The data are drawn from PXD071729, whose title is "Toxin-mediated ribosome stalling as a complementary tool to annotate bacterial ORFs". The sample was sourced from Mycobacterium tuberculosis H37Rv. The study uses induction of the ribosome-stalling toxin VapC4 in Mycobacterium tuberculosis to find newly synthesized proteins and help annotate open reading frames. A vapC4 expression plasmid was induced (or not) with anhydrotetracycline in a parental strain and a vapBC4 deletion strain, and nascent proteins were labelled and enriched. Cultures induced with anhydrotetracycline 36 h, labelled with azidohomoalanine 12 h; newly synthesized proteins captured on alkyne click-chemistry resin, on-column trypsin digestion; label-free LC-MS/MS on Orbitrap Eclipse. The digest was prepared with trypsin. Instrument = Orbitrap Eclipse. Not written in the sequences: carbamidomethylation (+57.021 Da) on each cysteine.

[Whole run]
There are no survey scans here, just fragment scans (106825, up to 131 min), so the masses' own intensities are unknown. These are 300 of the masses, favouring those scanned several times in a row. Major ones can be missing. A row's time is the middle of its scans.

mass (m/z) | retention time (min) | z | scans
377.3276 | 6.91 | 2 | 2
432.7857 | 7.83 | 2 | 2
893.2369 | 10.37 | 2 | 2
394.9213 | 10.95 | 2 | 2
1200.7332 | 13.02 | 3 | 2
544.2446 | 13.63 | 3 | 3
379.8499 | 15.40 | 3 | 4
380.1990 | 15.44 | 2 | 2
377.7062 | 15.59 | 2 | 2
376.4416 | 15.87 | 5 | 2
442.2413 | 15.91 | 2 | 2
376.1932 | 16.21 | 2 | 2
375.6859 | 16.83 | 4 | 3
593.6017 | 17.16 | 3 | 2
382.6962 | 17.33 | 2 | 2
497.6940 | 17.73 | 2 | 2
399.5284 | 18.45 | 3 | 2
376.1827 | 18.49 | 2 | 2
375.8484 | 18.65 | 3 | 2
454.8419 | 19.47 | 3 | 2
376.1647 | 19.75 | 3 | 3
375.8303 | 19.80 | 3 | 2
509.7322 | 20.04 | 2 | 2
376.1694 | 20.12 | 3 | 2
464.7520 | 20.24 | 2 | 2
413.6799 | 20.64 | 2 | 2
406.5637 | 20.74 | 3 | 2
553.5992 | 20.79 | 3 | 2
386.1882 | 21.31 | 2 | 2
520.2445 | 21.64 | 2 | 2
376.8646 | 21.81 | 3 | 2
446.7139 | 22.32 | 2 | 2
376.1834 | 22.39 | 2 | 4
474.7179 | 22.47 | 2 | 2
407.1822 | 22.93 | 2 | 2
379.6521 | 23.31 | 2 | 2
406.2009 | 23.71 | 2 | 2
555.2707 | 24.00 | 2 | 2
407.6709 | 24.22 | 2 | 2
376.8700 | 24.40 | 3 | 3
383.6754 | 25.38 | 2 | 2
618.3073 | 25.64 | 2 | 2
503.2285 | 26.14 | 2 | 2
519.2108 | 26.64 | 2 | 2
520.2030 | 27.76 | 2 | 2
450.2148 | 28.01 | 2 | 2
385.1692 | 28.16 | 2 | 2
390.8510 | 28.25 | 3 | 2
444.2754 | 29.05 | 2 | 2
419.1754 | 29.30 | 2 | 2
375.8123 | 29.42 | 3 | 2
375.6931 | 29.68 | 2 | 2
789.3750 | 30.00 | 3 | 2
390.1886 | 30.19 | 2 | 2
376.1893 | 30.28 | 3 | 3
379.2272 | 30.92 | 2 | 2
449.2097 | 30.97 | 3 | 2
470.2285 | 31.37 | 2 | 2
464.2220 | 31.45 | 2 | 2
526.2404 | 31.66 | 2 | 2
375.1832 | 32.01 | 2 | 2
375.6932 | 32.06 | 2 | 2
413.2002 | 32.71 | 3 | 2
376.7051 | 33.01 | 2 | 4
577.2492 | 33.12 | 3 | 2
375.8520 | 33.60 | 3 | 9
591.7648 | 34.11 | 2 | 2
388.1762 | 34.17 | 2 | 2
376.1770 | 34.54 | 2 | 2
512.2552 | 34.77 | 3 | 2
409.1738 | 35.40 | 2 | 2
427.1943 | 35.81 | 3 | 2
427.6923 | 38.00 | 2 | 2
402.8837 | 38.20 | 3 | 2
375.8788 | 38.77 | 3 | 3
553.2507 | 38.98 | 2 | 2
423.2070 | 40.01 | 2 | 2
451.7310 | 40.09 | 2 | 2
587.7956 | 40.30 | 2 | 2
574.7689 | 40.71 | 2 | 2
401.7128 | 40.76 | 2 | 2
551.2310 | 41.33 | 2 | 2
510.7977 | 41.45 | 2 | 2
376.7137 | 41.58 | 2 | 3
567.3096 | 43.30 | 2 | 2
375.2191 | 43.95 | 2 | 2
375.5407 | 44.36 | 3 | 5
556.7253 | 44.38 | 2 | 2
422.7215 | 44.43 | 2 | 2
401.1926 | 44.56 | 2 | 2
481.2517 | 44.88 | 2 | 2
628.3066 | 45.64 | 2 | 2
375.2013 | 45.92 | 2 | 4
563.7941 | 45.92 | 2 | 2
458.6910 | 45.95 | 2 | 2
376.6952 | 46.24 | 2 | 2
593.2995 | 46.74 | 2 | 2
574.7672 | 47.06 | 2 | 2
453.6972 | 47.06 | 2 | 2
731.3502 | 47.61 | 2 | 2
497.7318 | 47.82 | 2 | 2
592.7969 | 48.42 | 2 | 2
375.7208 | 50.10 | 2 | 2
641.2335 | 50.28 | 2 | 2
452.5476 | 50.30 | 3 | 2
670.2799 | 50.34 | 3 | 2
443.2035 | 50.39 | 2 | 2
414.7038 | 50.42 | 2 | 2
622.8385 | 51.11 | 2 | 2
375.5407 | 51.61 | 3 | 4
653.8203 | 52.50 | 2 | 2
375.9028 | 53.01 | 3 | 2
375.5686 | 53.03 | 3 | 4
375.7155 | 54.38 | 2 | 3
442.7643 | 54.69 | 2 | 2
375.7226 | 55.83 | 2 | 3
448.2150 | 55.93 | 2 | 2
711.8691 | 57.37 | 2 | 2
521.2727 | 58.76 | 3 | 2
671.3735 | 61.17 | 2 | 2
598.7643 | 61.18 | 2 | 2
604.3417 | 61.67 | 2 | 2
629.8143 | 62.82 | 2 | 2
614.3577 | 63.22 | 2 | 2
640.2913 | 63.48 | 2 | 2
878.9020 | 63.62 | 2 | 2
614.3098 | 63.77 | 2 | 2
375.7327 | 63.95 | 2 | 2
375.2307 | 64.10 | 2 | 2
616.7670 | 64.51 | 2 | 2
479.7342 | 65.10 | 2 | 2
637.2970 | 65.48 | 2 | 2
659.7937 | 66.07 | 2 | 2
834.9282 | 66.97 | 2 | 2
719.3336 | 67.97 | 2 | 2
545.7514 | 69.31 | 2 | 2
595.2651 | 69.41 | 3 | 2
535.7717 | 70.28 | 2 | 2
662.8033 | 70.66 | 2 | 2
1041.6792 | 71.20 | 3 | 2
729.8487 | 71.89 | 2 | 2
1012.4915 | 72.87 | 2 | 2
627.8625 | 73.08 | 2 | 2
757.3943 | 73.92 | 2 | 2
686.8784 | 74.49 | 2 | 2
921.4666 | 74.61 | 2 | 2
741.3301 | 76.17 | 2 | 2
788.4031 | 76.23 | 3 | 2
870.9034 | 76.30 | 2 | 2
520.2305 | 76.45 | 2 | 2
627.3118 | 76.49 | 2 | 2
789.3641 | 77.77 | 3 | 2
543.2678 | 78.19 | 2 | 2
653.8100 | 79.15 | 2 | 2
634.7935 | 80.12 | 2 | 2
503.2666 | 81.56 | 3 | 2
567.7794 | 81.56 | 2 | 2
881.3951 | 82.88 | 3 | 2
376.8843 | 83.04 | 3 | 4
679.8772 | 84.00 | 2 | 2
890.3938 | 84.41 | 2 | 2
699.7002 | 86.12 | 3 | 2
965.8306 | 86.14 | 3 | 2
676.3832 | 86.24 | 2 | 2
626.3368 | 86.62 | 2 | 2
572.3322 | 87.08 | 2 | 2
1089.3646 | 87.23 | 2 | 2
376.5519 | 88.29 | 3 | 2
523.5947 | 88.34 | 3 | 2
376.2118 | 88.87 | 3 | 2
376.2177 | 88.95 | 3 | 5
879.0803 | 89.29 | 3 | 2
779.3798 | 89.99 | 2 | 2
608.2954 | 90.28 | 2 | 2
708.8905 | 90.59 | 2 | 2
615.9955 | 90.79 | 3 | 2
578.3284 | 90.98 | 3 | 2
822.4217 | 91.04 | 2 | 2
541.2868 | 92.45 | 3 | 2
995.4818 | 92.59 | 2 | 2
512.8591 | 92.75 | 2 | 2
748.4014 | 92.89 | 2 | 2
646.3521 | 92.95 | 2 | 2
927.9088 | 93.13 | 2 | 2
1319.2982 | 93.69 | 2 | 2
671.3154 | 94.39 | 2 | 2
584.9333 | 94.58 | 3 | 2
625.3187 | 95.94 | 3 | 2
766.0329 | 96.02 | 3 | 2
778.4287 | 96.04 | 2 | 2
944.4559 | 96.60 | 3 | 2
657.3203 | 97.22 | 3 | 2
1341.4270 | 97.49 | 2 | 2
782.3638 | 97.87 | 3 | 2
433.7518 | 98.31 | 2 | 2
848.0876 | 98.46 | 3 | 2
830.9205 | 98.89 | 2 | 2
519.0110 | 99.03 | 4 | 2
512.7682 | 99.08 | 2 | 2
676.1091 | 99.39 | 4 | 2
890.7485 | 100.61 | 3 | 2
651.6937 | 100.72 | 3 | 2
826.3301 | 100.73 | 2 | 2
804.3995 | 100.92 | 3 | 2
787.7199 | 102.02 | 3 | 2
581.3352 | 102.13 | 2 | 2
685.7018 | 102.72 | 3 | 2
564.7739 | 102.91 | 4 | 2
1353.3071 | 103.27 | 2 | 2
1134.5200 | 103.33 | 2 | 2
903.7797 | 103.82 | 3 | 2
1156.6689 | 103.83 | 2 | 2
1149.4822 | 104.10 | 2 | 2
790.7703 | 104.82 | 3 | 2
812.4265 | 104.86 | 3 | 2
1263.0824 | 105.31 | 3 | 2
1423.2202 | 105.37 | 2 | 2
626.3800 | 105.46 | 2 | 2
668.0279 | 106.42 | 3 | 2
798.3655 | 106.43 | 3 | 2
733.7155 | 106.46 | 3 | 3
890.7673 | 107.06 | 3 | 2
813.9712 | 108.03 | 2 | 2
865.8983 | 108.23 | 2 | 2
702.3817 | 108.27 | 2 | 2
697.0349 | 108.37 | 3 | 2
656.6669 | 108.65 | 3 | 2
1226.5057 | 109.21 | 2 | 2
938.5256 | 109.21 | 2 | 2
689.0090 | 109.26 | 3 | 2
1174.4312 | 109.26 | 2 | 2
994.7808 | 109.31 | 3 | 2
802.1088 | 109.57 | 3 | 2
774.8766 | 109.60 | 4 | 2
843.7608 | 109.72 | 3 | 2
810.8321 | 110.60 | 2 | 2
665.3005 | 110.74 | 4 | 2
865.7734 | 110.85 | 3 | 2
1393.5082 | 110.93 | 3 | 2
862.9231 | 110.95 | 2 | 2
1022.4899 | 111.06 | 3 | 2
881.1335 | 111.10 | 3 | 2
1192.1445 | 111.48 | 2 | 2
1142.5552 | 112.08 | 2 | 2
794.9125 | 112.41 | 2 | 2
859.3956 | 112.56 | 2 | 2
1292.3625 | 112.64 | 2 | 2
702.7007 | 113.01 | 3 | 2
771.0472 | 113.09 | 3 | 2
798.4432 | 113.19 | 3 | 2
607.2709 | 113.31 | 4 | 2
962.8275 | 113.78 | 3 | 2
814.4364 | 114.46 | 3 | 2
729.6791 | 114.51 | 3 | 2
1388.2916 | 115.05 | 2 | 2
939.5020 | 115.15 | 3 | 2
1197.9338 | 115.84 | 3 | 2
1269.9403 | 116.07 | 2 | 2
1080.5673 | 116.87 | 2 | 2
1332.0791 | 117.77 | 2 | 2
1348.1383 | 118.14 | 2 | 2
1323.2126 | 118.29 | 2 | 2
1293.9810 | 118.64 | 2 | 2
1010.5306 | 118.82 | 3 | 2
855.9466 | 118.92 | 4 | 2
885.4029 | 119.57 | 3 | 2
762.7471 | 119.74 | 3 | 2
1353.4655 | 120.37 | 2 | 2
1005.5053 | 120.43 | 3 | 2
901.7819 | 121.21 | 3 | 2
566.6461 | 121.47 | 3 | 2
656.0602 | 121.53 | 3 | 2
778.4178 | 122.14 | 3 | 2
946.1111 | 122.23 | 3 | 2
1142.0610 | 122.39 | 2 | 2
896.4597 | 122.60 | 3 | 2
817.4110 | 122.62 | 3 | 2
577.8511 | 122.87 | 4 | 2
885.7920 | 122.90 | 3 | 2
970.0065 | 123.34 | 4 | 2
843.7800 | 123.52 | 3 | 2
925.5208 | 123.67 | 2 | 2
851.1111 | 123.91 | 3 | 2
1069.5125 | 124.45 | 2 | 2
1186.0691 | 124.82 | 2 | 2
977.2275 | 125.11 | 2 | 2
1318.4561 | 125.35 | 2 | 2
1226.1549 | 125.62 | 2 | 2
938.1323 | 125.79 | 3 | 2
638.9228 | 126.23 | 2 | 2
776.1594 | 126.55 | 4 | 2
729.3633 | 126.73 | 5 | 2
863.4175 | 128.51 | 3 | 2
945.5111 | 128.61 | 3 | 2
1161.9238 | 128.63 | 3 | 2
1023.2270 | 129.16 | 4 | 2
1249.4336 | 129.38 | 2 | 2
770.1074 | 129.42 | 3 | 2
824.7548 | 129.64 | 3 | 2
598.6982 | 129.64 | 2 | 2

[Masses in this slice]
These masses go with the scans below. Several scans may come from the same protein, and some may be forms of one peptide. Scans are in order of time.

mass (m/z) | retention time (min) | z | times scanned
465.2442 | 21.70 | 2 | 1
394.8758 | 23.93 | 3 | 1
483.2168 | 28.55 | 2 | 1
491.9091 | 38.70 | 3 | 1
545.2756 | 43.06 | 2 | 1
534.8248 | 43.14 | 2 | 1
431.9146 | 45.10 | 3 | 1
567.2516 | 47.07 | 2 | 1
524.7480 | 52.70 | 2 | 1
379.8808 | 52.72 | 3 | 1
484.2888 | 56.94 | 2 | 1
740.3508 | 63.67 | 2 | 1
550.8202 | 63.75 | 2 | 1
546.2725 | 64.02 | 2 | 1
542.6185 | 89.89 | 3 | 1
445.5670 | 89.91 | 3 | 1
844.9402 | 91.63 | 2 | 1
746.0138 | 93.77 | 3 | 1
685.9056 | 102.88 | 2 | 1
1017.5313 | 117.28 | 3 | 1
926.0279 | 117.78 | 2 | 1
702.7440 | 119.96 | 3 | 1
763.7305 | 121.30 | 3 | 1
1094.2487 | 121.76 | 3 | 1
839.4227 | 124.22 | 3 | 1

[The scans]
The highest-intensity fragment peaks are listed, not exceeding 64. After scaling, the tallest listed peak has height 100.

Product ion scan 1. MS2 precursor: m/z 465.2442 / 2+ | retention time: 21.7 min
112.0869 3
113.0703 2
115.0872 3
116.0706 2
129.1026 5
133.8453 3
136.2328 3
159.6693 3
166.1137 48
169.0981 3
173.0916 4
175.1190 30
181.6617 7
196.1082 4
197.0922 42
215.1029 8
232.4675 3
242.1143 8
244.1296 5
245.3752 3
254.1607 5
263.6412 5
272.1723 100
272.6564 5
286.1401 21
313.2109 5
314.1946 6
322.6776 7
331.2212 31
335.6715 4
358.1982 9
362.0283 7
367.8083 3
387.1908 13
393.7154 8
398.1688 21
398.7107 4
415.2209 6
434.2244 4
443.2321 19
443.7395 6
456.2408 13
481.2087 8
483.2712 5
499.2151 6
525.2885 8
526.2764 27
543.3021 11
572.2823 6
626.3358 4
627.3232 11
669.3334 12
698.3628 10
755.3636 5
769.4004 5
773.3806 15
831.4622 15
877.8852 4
Identified fragments: y1 (175.1190), y2 (331.2212), y4 (543.3021), y5 2+ (322.6776), y6 2+ (358.1982), y7 2+ (393.7154), b2 (215.1029), b3 (286.1401), b4 (387.1908), b7 (755.3636), y2-H2O (313.2109), y2-NH3 (314.1946), y4-H2O (525.2885), y4-NH3 (526.2764), y4-NH3 2+ (263.6412), y5-H2O (626.3358), y5-NH3 (627.3232), y6-NH3 (698.3628), y7-NH3 (769.4004), b2-H2O (197.0922), a1 (116.0706), precursor-H2O 2+ (456.2408), internal-AT (173.0916), internal-AAT (244.1296), immonium R-NH3 (112.0869)
Possible identities:
1. [Acetyl]-TAATPDRR (prob. 0.99)
Source protein: Phenolphthiocerol/phthiocerol polyketide synthase subunit C (ppsC, P96202)

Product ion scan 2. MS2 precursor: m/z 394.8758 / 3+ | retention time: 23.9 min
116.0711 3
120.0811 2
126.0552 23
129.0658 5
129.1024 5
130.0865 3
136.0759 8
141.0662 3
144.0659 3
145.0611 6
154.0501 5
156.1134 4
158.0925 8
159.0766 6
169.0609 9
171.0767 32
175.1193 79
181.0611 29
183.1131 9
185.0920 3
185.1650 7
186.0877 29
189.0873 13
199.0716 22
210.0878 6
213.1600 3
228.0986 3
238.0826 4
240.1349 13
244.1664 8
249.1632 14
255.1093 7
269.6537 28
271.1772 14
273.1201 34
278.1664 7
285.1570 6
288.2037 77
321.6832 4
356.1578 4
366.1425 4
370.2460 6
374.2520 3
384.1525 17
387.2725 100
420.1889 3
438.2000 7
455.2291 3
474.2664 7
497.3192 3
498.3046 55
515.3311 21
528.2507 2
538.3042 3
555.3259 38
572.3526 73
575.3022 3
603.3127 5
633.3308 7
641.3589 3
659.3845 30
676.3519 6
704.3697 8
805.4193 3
Identified fragments: y1 (175.1193), y3 (374.2520), y6 (633.3308), y7 (704.3697), y8 (805.4193), y1-NH3 (158.0925), a2 (249.1632), immonium Y (136.0759)
Possible identities:
1. IYTTAGSDAKR (prob. 0.90)
Source protein: Phenolphthiocerol/phthiocerol polyketide synthase subunit C (ppsC, P96202)
Probable co-eluting peptide: ESGQVIR (2+), giving y2 (288.2037), y3 (387.2725), y4 (515.3311), y5 (572.3526), y6 (659.3845)

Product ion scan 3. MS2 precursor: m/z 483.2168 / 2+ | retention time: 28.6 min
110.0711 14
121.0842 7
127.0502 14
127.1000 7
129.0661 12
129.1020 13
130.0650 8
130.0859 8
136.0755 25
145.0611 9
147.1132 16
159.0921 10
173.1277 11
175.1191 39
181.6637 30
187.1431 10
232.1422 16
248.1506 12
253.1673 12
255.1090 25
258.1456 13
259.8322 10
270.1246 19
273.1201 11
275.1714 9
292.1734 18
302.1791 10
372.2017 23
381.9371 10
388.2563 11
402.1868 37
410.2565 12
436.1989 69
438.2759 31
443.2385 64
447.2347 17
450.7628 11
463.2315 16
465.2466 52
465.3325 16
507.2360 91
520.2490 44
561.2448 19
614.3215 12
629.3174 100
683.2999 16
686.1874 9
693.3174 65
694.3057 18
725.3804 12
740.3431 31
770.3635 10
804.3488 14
Identified fragments: y1 (175.1191), y2 (232.1422), y4 (436.1989), y5 (507.2360), y6 (693.3174), b2 (145.0611), b3 (273.1201), y4-CH4SO (372.2017), y5-CH4SO (443.2385), y6-CH4SO (629.3174), y7-NH3 (804.3488), b2-H2O (127.0502), b3-H2O (255.1090), immonium W (159.0921)
Possible identities:
1. GSQWAGM[Oxidation]GR (prob. 0.99)
Source protein: Phenolphthiocerol/phthiocerol polyketide synthase subunit C (ppsC, P96202) (or a close relative)

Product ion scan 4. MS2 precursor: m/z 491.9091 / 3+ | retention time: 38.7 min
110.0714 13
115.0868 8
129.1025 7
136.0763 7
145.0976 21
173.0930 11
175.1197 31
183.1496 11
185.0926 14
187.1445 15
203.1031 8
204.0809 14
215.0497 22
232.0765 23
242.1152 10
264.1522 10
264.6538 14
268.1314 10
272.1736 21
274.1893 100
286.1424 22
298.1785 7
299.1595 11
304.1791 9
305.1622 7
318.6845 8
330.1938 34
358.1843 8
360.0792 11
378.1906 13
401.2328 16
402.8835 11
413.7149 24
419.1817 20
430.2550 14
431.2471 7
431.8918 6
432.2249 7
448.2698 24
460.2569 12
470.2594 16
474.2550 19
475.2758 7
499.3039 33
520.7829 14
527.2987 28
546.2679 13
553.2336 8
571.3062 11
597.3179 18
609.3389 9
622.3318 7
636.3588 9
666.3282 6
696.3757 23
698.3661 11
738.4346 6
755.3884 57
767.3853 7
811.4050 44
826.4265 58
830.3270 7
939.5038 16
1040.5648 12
Identified fragments: y1 (175.1197), y2 (274.1893), y4 (460.2569), y5 (597.3179), y5 2+ (299.1595), y6 (698.3661), y7 (755.3884), y7 2+ (378.1906), y8 (826.4265), y8 2+ (413.7149), y9 (939.5038), y9 2+ (470.2594), y10 (1040.5648), y10 2+ (520.7829), y11 2+ (571.3062), b2 (232.0765), a2 (204.0809), internal-TT-H2O (185.0926), internal-TT (203.1031), internal-ADV (286.1424), immonium H (110.0714)
Possible identities:
1. ACTTTLAGTHADVR (prob. 0.99)
Source protein: DNA polymerase III subunit delta' (Rv3644c, O06363)

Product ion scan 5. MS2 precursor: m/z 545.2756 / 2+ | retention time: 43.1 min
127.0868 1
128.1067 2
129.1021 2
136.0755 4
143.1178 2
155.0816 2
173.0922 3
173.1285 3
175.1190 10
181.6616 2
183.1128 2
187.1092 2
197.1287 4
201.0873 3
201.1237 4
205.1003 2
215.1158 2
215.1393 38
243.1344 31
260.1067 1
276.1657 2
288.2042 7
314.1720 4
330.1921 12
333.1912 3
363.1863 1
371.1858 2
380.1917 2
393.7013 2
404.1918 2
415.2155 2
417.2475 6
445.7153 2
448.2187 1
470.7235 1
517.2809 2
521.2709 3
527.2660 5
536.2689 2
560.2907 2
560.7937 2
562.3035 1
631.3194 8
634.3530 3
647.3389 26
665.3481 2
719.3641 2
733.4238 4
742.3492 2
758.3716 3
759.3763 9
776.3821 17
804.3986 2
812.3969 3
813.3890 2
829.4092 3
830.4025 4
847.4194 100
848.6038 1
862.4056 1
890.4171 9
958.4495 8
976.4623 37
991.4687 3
Identified fragments: y1 (175.1190), y2 (288.2042), y3 (417.2475), y5 (647.3389), y6 (776.3821), y7 (847.4194), y8 (976.4623), b2 (243.1344), b3 (314.1720), y6-H2O (758.3716), y7-H2O (829.4092), y8-H2O (958.4495), a2 (215.1393), precursor-H2O 2+ (536.2689), internal-EA-CO (173.0922), internal-EA (201.0873)
Possible identities:
1. IEAETEELR (prob. 0.99)
Source protein: DNA polymerase III subunit delta' (Rv3644c, O06363)
Probable co-eluting peptide: VTMQNLNDR (2+), giving b2 (201.1237), y3 (404.1918), y5 (631.3194), y6 (759.3763), y7 (890.4171), y8 (991.4687)

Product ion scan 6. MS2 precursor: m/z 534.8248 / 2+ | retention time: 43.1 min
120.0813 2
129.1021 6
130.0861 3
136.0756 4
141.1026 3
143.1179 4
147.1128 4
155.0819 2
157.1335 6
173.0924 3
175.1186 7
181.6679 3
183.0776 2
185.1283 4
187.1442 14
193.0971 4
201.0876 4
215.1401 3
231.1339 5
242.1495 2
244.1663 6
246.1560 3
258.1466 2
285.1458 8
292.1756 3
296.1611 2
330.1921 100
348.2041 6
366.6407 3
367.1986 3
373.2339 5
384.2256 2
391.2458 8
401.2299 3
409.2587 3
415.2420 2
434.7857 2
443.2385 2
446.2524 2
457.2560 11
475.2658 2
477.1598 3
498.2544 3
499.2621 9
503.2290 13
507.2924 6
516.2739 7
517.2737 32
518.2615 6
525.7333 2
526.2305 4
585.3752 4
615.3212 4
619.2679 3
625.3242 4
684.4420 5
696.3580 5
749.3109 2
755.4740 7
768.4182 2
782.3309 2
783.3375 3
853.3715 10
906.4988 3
Identified fragments: y1 (147.1128), y2 (244.1663), y5 (585.3752), y6 (684.4420), y7 (755.4740), y8 2+ (434.7857), b2 (201.0876), y1-H2O (129.1021), y1-NH3 (130.0861), b2-H2O (183.0776), b3-H2O (296.1611), b4-H2O (367.1986), a2 (173.0924)
Possible identities:
1. EALAVNVKPK (prob. 0.90)
Source protein: DNA polymerase III subunit delta' (Rv3644c, O06363)

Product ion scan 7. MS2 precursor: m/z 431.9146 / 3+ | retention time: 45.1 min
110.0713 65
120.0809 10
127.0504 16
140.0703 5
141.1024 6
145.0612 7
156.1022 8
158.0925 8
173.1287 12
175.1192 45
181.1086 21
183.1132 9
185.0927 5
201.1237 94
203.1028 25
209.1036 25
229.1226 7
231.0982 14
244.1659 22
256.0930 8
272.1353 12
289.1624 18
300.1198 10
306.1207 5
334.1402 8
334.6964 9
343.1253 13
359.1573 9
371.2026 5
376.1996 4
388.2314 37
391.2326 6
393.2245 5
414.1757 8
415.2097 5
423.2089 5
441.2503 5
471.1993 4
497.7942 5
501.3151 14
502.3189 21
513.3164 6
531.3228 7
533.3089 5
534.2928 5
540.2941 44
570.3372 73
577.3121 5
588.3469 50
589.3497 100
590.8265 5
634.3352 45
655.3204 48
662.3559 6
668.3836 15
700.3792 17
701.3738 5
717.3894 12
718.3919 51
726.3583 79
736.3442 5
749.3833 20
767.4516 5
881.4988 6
Identified fragments: y1 (175.1192), y4 (531.3228), y5 (668.3836), y5 2+ (334.6964), y6 (767.4516), y7 (881.4988), y7 2+ (441.2503), y8 2+ (497.7942), y9 2+ (533.3089), y10 2+ (590.8265), b2 (229.1226), y1-NH3 (158.0925), y4-H2O (513.3164), a2 (201.1237), immonium H (110.0713)
Possible identities:
1. LDALNVHEVKR (prob. 0.99)
Source protein: Phenolphthiocerol/phthiocerol polyketide synthase subunit C (ppsC, P96202)
Probable co-eluting peptide: HADFFAR (2+), giving b2 (209.1036), y3 (393.2245), b4 (471.1993), y4 (540.2941), y5 (655.3204), y6 (726.3583)

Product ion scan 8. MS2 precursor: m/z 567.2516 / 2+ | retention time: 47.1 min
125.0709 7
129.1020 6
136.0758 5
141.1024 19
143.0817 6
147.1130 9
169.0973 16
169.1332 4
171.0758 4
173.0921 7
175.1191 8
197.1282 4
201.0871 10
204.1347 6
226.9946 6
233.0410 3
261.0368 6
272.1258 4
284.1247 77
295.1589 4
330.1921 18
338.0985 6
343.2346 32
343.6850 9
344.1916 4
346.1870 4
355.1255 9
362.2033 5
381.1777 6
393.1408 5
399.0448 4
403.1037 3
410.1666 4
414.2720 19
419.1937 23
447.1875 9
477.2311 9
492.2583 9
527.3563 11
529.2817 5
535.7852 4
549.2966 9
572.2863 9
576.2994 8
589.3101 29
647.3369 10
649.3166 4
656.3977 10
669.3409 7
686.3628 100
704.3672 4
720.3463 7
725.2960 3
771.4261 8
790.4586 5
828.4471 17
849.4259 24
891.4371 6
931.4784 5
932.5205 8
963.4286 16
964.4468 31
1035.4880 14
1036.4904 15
Identified fragments: nothing assigned
Possible identities: not identified

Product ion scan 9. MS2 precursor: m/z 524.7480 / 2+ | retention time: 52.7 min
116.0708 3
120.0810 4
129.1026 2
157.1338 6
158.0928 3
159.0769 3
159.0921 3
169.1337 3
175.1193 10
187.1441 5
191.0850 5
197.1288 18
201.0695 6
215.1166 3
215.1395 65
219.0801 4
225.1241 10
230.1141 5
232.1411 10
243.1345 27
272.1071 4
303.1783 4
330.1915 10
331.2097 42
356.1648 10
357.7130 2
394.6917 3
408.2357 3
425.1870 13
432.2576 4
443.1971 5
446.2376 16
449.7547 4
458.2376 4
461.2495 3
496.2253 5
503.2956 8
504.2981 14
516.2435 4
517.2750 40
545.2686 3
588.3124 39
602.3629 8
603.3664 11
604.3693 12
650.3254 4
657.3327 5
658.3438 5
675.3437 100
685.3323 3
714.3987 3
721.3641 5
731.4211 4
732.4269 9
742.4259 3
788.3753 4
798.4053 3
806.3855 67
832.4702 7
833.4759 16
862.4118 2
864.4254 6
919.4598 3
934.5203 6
Identified fragments: y1 (175.1193), y2 (232.1411), y4 (458.2376), y5 (545.2686), y8 (862.4118), y1-NH3 (158.0928), y2-NH3 (215.1166), immonium W (159.0921)
Possible identities:
1. WGM[Oxidation]LSPEGR (prob. 0.90)
Source protein: Phenolphthiocerol/phthiocerol polyketide synthase subunit C (ppsC, P96202)
Probable co-eluting peptide: ELMSAADVGR (2+), giving b2 (243.1345), y3 (331.2097), y4 (446.2376), y5 (517.2750), y6 (588.3124), y7 (675.3437), y8 (806.3855)

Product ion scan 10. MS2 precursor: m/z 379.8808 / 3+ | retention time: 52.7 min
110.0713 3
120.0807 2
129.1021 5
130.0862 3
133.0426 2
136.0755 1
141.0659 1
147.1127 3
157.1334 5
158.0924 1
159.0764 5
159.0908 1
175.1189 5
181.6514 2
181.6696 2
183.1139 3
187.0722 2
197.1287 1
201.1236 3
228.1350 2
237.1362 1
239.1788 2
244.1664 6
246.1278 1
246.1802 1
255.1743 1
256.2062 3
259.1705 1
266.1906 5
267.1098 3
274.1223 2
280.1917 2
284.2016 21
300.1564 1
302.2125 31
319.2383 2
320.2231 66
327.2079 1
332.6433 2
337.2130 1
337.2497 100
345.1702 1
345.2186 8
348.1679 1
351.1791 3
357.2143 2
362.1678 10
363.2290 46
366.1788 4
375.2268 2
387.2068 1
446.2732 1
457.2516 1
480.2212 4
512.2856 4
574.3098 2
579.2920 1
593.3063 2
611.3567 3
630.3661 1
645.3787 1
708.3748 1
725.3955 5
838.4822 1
Relative to scan 7, the neutral mass is about 156.10 Da lighter. Moved by the same mass: scan 7's y4 to 375.2268 (y3 here), y5 to 512.2856 (y4 here), y6 to 611.3567 (y5 here), y7 to 725.3955 (y6 here).
Identified fragments: y1 (147.1127), y2 (246.1802), y3 (375.2268), y4 (512.2856), y5 (611.3567), y6 (725.3955), y7 (838.4822), b3 (300.1564), y1-H2O (129.1021), y1-NH3 (130.0862), y3-H2O (357.2143), y6-NH3 (708.3748), a2 (201.1236), immonium H (110.0713)
Possible identities:
1. LDALNVHEVK (prob. 0.90)
Source protein: Phenolphthiocerol/phthiocerol polyketide synthase subunit C (ppsC, P96202)

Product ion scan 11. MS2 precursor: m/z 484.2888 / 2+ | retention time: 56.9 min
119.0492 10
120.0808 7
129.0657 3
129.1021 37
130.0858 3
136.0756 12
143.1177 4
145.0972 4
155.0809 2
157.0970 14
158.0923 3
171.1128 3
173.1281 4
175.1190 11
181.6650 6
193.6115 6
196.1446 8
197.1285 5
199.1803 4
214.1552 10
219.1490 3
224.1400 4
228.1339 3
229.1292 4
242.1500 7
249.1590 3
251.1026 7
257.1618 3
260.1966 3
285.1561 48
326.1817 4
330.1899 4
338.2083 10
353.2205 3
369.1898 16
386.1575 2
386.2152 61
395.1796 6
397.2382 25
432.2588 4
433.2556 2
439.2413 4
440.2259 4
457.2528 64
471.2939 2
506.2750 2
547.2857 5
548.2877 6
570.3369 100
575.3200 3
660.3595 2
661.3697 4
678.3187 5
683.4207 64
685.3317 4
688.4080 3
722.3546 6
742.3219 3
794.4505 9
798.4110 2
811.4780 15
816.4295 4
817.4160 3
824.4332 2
Identified fragments: y1 (175.1190), y4 (386.2152), y5 (457.2528), y5 2+ (229.1292), y6 (570.3369), y7 (683.4207), y8 (811.4780), b2 (157.0970), b3 (285.1561), y1-NH3 (158.0923), y4-NH3 (369.1898), y5-NH3 (440.2259), y8-NH3 (794.4505), a2 (129.1021), a3 (257.1618), internal-PG (155.0809), internal-QI-CO (214.1552), internal-VQ (228.1339), internal-QI (242.1500)
Possible identities:
1. GVQILAPGGR (prob. 0.99)
Source protein: Phenolphthiocerol/phthiocerol polyketide synthase subunit C (ppsC, P96202)

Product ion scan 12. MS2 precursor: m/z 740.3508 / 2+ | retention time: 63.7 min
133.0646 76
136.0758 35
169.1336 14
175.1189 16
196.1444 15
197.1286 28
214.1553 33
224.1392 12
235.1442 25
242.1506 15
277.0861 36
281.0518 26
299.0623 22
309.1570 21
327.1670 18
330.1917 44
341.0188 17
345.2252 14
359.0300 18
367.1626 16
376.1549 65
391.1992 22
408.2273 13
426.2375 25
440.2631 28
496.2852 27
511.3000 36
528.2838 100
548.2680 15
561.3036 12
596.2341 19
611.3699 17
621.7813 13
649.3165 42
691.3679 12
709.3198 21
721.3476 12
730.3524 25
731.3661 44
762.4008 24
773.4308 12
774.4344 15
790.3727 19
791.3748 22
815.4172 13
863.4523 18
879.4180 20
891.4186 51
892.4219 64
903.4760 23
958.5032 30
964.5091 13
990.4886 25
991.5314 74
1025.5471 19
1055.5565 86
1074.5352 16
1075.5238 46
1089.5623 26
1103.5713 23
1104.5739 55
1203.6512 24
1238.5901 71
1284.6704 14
Identified fragments: y1 (175.1189), y5 (596.2341), y6 (709.3198), y8 (879.4180), y10 (1089.5623), y7-NH3 (791.3748)
Possible identities:
1. SSSEPIAVIGM[Oxidation]GCR (prob. 0.90)
Source protein: Phenolphthiocerol/phthiocerol polyketide synthase subunit C (ppsC, P96202)
Probable co-eluting peptide: VPAGTPPITPEM[Oxidation]VR (2+), giving b2 (197.1286), b5 (426.2375), y8 (958.5032), y9 (1055.5565), y12 (1284.6704)

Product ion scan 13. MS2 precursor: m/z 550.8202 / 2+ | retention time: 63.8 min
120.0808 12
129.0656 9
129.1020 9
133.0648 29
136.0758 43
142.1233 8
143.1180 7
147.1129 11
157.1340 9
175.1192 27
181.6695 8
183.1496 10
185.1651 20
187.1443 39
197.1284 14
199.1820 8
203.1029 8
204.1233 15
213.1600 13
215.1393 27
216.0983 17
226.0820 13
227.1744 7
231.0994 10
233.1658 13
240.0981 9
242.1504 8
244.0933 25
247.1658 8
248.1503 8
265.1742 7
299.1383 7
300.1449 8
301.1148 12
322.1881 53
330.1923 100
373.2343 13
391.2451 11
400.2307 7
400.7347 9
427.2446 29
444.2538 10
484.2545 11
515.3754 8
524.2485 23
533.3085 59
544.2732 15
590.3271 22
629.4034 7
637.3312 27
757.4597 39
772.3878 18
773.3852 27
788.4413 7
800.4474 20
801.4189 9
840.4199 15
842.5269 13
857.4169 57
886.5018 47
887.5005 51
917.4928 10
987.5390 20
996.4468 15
Identified fragments: y1 (147.1129), y6 (629.4034), y8 (757.4597), y9 (886.5018), y10 (987.5390), b2 (215.1393), y1-H2O (129.1020), b2-H2O (197.1284), a2 (187.1443), y9 M+1 (887.5005)
Possible identities:
1. LTEGAANALLK (prob. 0.99)
Source protein: DNA polymerase III subunit delta' (Rv3644c, O06363)
Probable co-eluting peptide: NEGYISDFR (2+), giving y1 (175.1192), b2 (244.0933), b3 (301.1148), y2 (322.1881), y4 (524.2485), y5 (637.3312), y7 (857.4169)

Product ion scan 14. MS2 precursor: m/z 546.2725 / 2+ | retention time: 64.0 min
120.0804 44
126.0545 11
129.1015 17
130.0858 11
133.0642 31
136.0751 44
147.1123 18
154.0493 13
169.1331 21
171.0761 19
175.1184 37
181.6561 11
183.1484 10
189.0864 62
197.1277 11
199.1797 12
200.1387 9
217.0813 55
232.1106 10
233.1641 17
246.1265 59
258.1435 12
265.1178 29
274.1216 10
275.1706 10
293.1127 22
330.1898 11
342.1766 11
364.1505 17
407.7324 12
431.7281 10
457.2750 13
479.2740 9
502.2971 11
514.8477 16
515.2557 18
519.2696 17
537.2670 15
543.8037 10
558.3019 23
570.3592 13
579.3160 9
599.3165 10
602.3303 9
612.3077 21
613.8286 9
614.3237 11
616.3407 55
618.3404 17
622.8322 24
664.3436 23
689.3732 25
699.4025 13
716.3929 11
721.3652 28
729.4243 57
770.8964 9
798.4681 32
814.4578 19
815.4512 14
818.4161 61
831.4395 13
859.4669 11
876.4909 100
Identified fragments: y1 (175.1184), y4 (519.2696), y5 (618.3404), y6 (689.3732), y7 (818.4161), b2 (274.1216), a2 (246.1265), precursor-H2O 2+ (537.2670)
Possible identities:
1. CIEAVLACR (prob. 0.99)
Source protein: DNA polymerase III subunit delta' (Rv3644c, O06363)
Probable co-eluting peptide: SEFLNNLQK (2+), giving y1 (147.1123), b2 (217.0813), y2 (275.1706), b3 (364.1505), y4 (502.2971), y5 (616.3407), y6 (729.4243), y7 (876.4909)

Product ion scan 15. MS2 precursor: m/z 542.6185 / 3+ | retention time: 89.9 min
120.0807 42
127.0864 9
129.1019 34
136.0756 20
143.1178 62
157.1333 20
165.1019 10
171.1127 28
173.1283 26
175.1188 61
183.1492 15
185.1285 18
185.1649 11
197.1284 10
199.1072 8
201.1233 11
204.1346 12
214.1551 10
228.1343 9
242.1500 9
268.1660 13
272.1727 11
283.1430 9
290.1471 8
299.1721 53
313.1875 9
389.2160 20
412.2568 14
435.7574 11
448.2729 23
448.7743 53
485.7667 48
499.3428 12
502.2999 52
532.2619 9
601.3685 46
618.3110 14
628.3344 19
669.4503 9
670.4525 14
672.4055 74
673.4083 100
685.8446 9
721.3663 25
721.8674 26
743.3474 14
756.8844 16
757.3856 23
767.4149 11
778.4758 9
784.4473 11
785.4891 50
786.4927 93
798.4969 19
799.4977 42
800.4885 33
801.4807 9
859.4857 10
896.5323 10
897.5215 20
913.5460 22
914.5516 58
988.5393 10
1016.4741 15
Identified fragments: y1 (175.1188), y2 (272.1727), y7 (784.4473), y8 2+ (485.7667), y11 2+ (628.3344), y12 2+ (685.8446), y13 2+ (721.3663), y14 2+ (756.8844), b2 (185.1285), y7-NH3 (767.4149), a2 (157.1333), y13 2+ M+1 (721.8674), y14 2+ M+1 (757.3856)
Possible identities:
1. IAADGIDWPTTGRPR (prob. 0.99)
Source protein: Phenolphthiocerol/phthiocerol polyketide synthase subunit C (ppsC, P96202)
Probable co-eluting peptide: AVQLAVLVDR (2+), giving b2 (171.1127), y2 (290.1471), b3 (299.1721), y3 (389.2160), b4 (412.2568), y4 (502.2999), y5 (601.3685), y6 (672.4055), y7 (785.4891), y8 (913.5460)

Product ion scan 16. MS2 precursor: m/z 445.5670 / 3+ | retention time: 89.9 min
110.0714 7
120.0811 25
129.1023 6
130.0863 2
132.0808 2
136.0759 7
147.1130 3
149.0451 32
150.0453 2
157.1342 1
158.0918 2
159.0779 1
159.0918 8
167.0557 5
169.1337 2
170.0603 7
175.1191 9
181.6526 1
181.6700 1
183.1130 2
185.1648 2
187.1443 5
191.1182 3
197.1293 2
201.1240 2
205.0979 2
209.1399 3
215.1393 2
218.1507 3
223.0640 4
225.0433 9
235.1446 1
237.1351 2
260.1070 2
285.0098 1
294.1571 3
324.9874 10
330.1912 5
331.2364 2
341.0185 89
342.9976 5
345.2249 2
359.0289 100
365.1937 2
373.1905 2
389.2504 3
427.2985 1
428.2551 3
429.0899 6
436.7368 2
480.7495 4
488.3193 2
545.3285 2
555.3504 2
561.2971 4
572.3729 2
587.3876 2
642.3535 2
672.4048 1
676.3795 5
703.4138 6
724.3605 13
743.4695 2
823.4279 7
Identified fragments: y1 (175.1191), y3 (389.2504), y5 (561.2971), y6 (724.3605), y7 (823.4279), y8 2+ (480.7495), y1-NH3 (158.0918), a2 (191.1182), immonium H (110.0714), immonium F (120.0811), immonium Y (136.0759)
Possible identities:
1. FAGVHVYGDITR (prob. 0.99)
Source protein: Phenolphthiocerol/phthiocerol polyketide synthase subunit C (ppsC, P96202)

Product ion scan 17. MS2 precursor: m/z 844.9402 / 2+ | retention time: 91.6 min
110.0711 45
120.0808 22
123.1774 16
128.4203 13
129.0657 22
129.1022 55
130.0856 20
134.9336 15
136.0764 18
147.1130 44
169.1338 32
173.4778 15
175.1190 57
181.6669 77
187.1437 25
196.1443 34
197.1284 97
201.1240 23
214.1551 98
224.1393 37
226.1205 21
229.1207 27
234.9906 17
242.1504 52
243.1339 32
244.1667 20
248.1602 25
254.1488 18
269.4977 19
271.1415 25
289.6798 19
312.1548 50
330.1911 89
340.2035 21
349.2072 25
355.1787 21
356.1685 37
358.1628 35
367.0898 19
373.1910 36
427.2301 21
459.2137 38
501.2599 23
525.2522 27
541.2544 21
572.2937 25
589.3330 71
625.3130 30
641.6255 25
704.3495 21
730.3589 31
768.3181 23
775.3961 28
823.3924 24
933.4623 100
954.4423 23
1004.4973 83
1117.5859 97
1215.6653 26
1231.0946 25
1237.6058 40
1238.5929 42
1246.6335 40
Identified fragments: y1 (175.1190), y5 (589.3330), y6 (704.3495), y7 (775.3961), y9 (933.4623), y10 (1004.4973), y11 (1117.5859), y12 (1246.6335), b5 (572.2937), b2-H2O (197.1284), b3-H2O (312.1548), a2 (187.1437), internal-DLE (358.1628)
Possible identities:
1. ITDLELASAADEATLR (prob. 0.99)
Source protein: Phenolphthiocerol/phthiocerol polyketide synthase subunit C (ppsC, P96202)

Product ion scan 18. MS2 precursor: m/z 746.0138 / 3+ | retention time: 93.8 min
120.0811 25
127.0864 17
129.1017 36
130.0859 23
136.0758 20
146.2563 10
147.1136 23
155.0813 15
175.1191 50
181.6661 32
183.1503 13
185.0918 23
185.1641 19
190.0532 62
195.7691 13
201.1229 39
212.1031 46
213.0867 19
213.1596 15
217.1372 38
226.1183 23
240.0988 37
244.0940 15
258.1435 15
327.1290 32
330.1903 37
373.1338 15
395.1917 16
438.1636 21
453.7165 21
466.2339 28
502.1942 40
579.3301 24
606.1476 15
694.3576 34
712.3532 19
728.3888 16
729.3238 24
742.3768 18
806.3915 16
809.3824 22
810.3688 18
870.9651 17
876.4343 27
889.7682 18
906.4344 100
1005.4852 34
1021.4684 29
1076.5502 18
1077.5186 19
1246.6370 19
Identified fragments: y1 (175.1191), y3 (466.2339), y4 (579.3301), y5 (694.3576), y6 (809.3824), y7 (906.4344), y7 2+ (453.7165), y8 (1021.4684), y13 2+ (810.3688), b7-H2O (712.3532), a2 (201.1229), internal-EDQ (373.1338), immonium Y (136.0758)
Possible identities:
1. EVTTADLEDQLDPDDLYQR (prob. 0.90)
Source protein: Phenolphthiocerol/phthiocerol polyketide synthase subunit C (ppsC, P96202)

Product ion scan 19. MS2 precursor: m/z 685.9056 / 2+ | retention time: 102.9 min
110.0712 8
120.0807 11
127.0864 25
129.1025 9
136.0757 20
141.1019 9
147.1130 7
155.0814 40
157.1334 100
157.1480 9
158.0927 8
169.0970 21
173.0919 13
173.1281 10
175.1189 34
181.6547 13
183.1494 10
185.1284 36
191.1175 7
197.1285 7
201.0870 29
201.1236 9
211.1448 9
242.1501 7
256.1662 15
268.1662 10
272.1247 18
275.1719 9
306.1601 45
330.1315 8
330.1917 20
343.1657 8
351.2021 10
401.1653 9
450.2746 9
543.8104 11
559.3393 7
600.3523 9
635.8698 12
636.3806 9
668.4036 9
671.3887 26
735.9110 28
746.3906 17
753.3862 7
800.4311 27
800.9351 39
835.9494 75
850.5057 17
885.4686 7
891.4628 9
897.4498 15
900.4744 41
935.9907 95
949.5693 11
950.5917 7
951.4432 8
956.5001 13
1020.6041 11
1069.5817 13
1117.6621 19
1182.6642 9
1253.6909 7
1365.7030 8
Identified fragments: y1 (147.1130), y4 (450.2746), y8 (850.5057), y9 (949.5693), y11 (1117.6621), y11 2+ (559.3393), b2 (155.0814), b4 (351.2021), b11 (1020.6041), y1-H2O (129.1025), y12-NH3 2+ (600.3523), a2 (127.0864), immonium F (120.0807)
Possible identities:
1. GPVPAVSTLVVFGK (prob. 0.99)
Source protein: Phenolphthiocerol/phthiocerol polyketide synthase subunit C (ppsC, P96202)

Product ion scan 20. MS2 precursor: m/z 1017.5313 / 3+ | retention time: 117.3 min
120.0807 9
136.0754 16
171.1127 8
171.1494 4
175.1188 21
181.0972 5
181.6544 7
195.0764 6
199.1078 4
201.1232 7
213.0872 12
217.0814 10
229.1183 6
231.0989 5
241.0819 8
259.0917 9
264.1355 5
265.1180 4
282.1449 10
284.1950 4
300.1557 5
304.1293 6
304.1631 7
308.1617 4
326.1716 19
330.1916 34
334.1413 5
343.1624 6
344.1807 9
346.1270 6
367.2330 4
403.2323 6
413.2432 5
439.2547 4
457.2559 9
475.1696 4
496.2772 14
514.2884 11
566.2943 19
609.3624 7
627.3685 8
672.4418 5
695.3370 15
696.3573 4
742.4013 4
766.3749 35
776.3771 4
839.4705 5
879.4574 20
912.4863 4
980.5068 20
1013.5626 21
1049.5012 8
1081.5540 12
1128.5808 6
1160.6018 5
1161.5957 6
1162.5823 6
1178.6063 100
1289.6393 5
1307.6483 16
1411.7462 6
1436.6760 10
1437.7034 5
Identified fragments: y1 (175.1188), y6 (672.4418), y9 (1013.5626), y10 (1128.5808), y13 (1411.7462), a2 (171.1494), immonium F (120.0807)
Possible identities:
1. VVEEPPPSTVFLLCAPSVDPEDIAVTLR (prob. 0.60)
2. anything else (prob. 0.40)
Source protein: DNA polymerase III subunit delta' (Rv3644c, O06363), if the peptide is right
Probable co-eluting peptide: ETLLGISSFVSTYSEEEPTTLAEYVER (3+), giving b2 (231.0989), y2 (304.1631), b3 (344.1807), y3 (403.2323), b5 (514.2884), y4 (566.2943), b6 (627.3685), y5 (695.3370), y6 (766.3749), y7 (879.4574), y8 (980.5068), y9 (1081.5540), y10 (1178.6063), y11 (1307.6483)

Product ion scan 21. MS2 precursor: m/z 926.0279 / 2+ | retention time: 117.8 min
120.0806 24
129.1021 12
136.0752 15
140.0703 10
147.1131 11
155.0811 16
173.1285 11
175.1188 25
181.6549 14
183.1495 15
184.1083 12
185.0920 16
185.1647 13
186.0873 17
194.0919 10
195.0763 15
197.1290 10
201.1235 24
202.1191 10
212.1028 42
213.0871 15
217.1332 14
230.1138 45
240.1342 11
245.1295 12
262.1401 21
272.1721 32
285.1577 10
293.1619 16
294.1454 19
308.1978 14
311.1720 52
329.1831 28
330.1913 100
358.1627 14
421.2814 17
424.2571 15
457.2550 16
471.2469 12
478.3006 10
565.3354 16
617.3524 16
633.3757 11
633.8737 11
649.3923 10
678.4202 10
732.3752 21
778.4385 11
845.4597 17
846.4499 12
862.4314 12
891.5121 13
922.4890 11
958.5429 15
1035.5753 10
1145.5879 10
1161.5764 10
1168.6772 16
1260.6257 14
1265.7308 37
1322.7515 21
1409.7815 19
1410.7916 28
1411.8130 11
Identified fragments: y1 (147.1131), y2 (262.1401), y5 (617.3524), y6 (732.3752), y7 (845.4597), y8 (958.5429), y10 (1168.6772), y11 (1265.7308), y11 2+ (633.3757), y12 (1322.7515), y13 (1409.7815), b2 (230.1138), b3 (329.1831), y1-H2O (129.1021), b2-H2O (212.1028), b2-NH3 (213.0871), b3-H2O (311.1720), b4-H2O (424.2571), a2 (202.1191), internal-PPL (308.1978), internal-IDE (358.1627), internal-PPLL (421.2814), internal-LIDE (471.2469), internal-PPLLID (649.3923), y11 2+ M+1 (633.8737), y13 M+1 (1410.7916)
Possible identities:
1. QTVISGPPLLIDELIDK (prob. 0.99)
Source protein: Phenolphthiocerol/phthiocerol polyketide synthase subunit C (ppsC, P96202)

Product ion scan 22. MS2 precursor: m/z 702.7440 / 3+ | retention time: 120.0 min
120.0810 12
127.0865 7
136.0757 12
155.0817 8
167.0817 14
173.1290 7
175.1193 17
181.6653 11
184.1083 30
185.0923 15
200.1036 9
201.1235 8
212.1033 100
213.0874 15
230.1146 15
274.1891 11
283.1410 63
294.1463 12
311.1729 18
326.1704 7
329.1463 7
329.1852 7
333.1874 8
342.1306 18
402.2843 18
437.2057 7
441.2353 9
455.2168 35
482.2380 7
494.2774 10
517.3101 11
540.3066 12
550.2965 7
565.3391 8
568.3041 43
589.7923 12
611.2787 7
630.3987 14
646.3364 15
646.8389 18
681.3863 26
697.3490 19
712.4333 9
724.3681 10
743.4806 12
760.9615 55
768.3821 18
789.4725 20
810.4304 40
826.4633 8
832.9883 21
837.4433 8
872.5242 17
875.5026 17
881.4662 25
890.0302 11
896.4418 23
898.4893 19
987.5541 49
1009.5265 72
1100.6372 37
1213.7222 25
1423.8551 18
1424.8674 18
Against scan 21, this peptide measures about 255.17 Da heavier. The peaks in common include scan 21's b2 and b3. Shifted by that mass: scan 21's y1 to 402.2843 (y3 here), y2 to 517.3101 (y4 here), y5 to 872.5242 (y7 here), y6 to 987.5541 (y8 here), y7 to 1100.6372 (y9 here).
Identified fragments: y1 (175.1193), y2 (274.1891), y3 (402.2843), y4 (517.3101), y5 (630.3987), y6 (743.4806), y7 (872.5242), y8 (987.5541), y8 2+ (494.2774), y9 (1100.6372), y10 (1213.7222), y12 (1423.8551), y12 2+ (712.4333), y13 2+ (760.9615), y14 2+ (789.4725), y15 2+ (832.9883), b2 (230.1146), b3 (329.1852), b2-H2O (212.1033), b2-NH3 (213.0874), b3-H2O (311.1729), b9-H2O (875.5026), internal-GP-CO (127.0865), internal-GP (155.0817), internal-TV-CO (173.1290), internal-TV (201.1235), internal-PLLIDE (681.3863), y12 M+1 (1424.8674)
Possible identities:
1. QTVISGPPLLIDELIDKVR (prob. 0.99)
Source protein: Phenolphthiocerol/phthiocerol polyketide synthase subunit C (ppsC, P96202)

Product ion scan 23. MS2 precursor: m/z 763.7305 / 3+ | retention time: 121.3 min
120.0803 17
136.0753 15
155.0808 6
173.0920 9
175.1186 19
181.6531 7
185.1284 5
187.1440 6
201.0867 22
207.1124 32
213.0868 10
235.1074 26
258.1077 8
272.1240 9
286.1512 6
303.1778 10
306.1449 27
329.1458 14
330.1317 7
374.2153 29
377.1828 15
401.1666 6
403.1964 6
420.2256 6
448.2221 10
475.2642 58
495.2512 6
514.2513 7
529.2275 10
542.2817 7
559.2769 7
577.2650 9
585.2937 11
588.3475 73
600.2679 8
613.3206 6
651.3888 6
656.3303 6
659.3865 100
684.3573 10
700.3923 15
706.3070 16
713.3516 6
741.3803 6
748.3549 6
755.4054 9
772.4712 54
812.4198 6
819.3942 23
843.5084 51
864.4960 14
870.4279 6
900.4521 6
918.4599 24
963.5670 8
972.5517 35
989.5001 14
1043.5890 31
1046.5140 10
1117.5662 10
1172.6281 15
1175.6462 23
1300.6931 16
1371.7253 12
Identified fragments: y1 (175.1186), y2 (303.1778), y3 (374.2153), y4 (475.2642), y5 (588.3475), y6 (659.3865), y7 (772.4712), y8 (843.5084), y9 (972.5517), y10 (1043.5890), y11 (1172.6281), y13 (1300.6931), y14 (1371.7253), b2 (235.1074), b3 (306.1449), b4 (377.1828), b5 (448.2221), b6 (577.2650), b7 (706.3070), b8 (819.3942), b9 (918.4599), b10 (989.5001), b11 (1046.5140), b12 (1117.5662), y2-NH3 (286.1512), b9-H2O (900.4521), a2 (207.1124), a5 (420.2256), internal-TA-H2O (155.0808), internal-TA (173.0920), internal-AL (185.1284), internal-AE (201.0867), internal-GAE (258.1077), internal-AAE (272.1240), internal-AGAE (329.1458), internal-AEE (330.1317), internal-AAEE (401.1666), immonium Y (136.0753)
Possible identities:
1. AYAAAEELVAGAEAEALALTAQR (prob. 0.99)
Source protein: DNA polymerase III subunit delta' (Rv3644c, O06363)
Probable co-eluting peptide: VAMPEVGIGFIPDVGGVYLLSR (3+), giving y5 (651.3888), y8 (864.4960), y9 (963.5670), y11 (1175.6462)

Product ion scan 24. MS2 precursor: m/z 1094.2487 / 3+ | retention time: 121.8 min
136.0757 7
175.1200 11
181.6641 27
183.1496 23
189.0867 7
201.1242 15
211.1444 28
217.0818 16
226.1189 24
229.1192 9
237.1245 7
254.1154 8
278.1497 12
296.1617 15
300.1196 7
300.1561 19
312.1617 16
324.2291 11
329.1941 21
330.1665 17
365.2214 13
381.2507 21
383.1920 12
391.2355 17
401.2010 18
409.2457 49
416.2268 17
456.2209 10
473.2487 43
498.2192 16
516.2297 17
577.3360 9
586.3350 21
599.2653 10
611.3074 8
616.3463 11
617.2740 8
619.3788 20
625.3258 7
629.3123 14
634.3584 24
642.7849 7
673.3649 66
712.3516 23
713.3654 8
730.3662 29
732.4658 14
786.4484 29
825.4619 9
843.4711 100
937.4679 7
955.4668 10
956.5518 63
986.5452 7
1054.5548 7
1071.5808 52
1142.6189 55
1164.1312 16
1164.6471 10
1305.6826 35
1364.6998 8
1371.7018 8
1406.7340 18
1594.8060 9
Identified fragments: y1 (175.1200), y3 (329.1941), y4 (416.2268), y5 (473.2487), y5 2+ (237.1245), y6 (586.3350), y7 (673.3649), y8 (786.4484), y9 (843.4711), y10 (956.5518), y11 (1071.5808), y12 (1142.6189), y13 (1305.6826), y14 (1406.7340), y16 (1594.8060), b2 (217.0818), b3 (330.1665), b4 (401.2010), b5 (516.2297), b6 (629.3123), b7 (730.3662), b9 (955.4668), y3-NH3 (312.1617), y5-NH3 (456.2209), y9-H2O (825.4619), y11-NH3 (1054.5548), b4-H2O (383.1920), b5-H2O (498.2192), b6-H2O (611.3074), b7-H2O (712.3516), b9-H2O (937.4679), a2 (189.0867), internal-IP-CO (183.1496), internal-IS (201.1242), internal-IP (211.1444), internal-PQ (226.1189), internal-DL (229.1192), internal-PPT-H2O (278.1497), internal-PPT (296.1617), internal-LAD (300.1561), internal-IPI (324.2291), internal-PPTI (409.2457), internal-PPTIPI (619.3788), internal-PQPPTI (634.3584), immonium Y (136.0757)
Possible identities:
1. SELADLTPQPPTIPIISTTYADLGISLGSGPR (prob. 0.99)
Source protein: Phenolphthiocerol/phthiocerol polyketide synthase subunit C (ppsC, P96202)

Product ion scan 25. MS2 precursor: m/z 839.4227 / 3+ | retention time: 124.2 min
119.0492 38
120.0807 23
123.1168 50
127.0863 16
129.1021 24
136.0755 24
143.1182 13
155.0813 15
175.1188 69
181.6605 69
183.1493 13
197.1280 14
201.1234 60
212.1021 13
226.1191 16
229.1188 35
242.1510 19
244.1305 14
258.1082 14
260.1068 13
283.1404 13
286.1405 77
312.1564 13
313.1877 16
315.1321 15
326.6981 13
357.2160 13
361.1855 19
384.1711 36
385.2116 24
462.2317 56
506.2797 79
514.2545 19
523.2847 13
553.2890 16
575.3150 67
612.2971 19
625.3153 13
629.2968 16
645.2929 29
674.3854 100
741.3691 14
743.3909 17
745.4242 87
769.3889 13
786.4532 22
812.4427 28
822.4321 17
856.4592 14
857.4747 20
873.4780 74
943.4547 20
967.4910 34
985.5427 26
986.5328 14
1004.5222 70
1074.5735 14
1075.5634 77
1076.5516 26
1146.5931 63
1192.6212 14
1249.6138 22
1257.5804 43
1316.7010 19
Identified fragments: y1 (175.1188), y3 (361.1855), y4 (462.2317), y5 (575.3150), y6 (674.3854), y7 (745.4242), y8 (873.4780), y9 (1004.5222), y10 (1075.5634), y11 (1146.5931), y13 (1316.7010), b2 (229.1188), b3 (286.1405), b4 (385.2116), b5 (514.2545), b6 (645.2929), b9 (943.4547), b12 (1257.5804), y8-NH3 (856.4592), y23-NH3 2+ (1192.6212), a2 (201.1234), a4 (357.2160), internal-GLA (242.1510), internal-EQ (258.1082), internal-MQ (260.1068), internal-GLAA (313.1877), internal-NAE (315.1321)
Possible identities:
1. DLGVEMINAEQGLAAMQAVLTADR (prob. 0.99)
Source protein: Phenolphthiocerol/phthiocerol polyketide synthase subunit C (ppsC, P96202)
Probable co-eluting peptide: RGIPDEAIDPGGALLLEPGTLATLGAAAGDLVGVR (4+), giving y8 (786.4532), b9 (967.4910), y11 (985.5427), b13 (1249.6138)

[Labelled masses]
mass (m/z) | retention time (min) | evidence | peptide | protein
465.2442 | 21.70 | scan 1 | [Acetyl]-TAATPDRR | ppsC
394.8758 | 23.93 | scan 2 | IYTTAGSDAKR | ppsC
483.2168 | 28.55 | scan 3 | GSQWAGM[Oxidation]GR | ppsC (or a close relative)
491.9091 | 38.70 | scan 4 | ACTTTLAGTHADVR | DNA polymerase III subunit delta' (O06363)
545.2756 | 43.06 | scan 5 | IEAETEELR | DNA polymerase III subunit delta' (O06363)
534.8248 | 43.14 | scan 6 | EALAVNVKPK | DNA polymerase III subunit delta' (O06363)
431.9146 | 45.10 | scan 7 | LDALNVHEVKR | ppsC
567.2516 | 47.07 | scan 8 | not assigned | -
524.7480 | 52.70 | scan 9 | WGM[Oxidation]LSPEGR | ppsC
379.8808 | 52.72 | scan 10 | LDALNVHEVK | ppsC
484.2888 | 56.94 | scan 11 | GVQILAPGGR | ppsC
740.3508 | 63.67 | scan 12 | SSSEPIAVIGM[Oxidation]GCR | ppsC
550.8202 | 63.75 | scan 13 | LTEGAANALLK | DNA polymerase III subunit delta' (O06363)
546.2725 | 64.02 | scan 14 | CIEAVLACR | DNA polymerase III subunit delta' (O06363)
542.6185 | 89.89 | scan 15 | IAADGIDWPTTGRPR | ppsC
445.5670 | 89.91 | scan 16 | FAGVHVYGDITR | ppsC
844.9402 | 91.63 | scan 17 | ITDLELASAADEATLR | ppsC
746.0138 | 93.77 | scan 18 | EVTTADLEDQLDPDDLYQR | ppsC
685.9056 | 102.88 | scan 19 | GPVPAVSTLVVFGK | ppsC
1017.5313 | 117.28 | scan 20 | VVEEPPPSTVFLLCAPSVDPEDIAVTLR (uncertain) | DNA polymerase III subunit delta' (O06363), if the peptide is right
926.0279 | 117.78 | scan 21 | QTVISGPPLLIDELIDK | ppsC
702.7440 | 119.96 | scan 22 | QTVISGPPLLIDELIDKVR | ppsC
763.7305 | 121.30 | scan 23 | AYAAAEELVAGAEAEALALTAQR | DNA polymerase III subunit delta' (O06363)
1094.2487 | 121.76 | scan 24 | SELADLTPQPPTIPIISTTYADLGISLGSGPR | ppsC
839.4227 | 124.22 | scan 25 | DLGVEMINAEQGLAAMQAVLTADR | ppsC

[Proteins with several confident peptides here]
- Scans 1, 2, 3, 7, 9, 10, 11, 12, 15, 16, 17, 18, 19, 21, 22, 24 and 25: 17 peptides of Phenolphthiocerol/phthiocerol polyketide synthase subunit C (ppsC, P96202). These scans cover residues 2-9, 32-45, 252-260, 428-442, 477-490, 579-587, 728-746, 775-806, 1060-1078, 1166-1177, 1274-1289, 1469-1479, 1623-1633, 1680-1689 and 1989-2012 of its 2188 residues. 1 of the peptides could also come from a close relative.
- Scans 4, 5, 6, 13, 14 and 23: 6 peptides of DNA polymerase III subunit delta' (Rv3644c, O06363). These scans cover residues 79-92, 133-143, 245-276 and 368-386 of its 401 residues. Scan 20 may belong here too.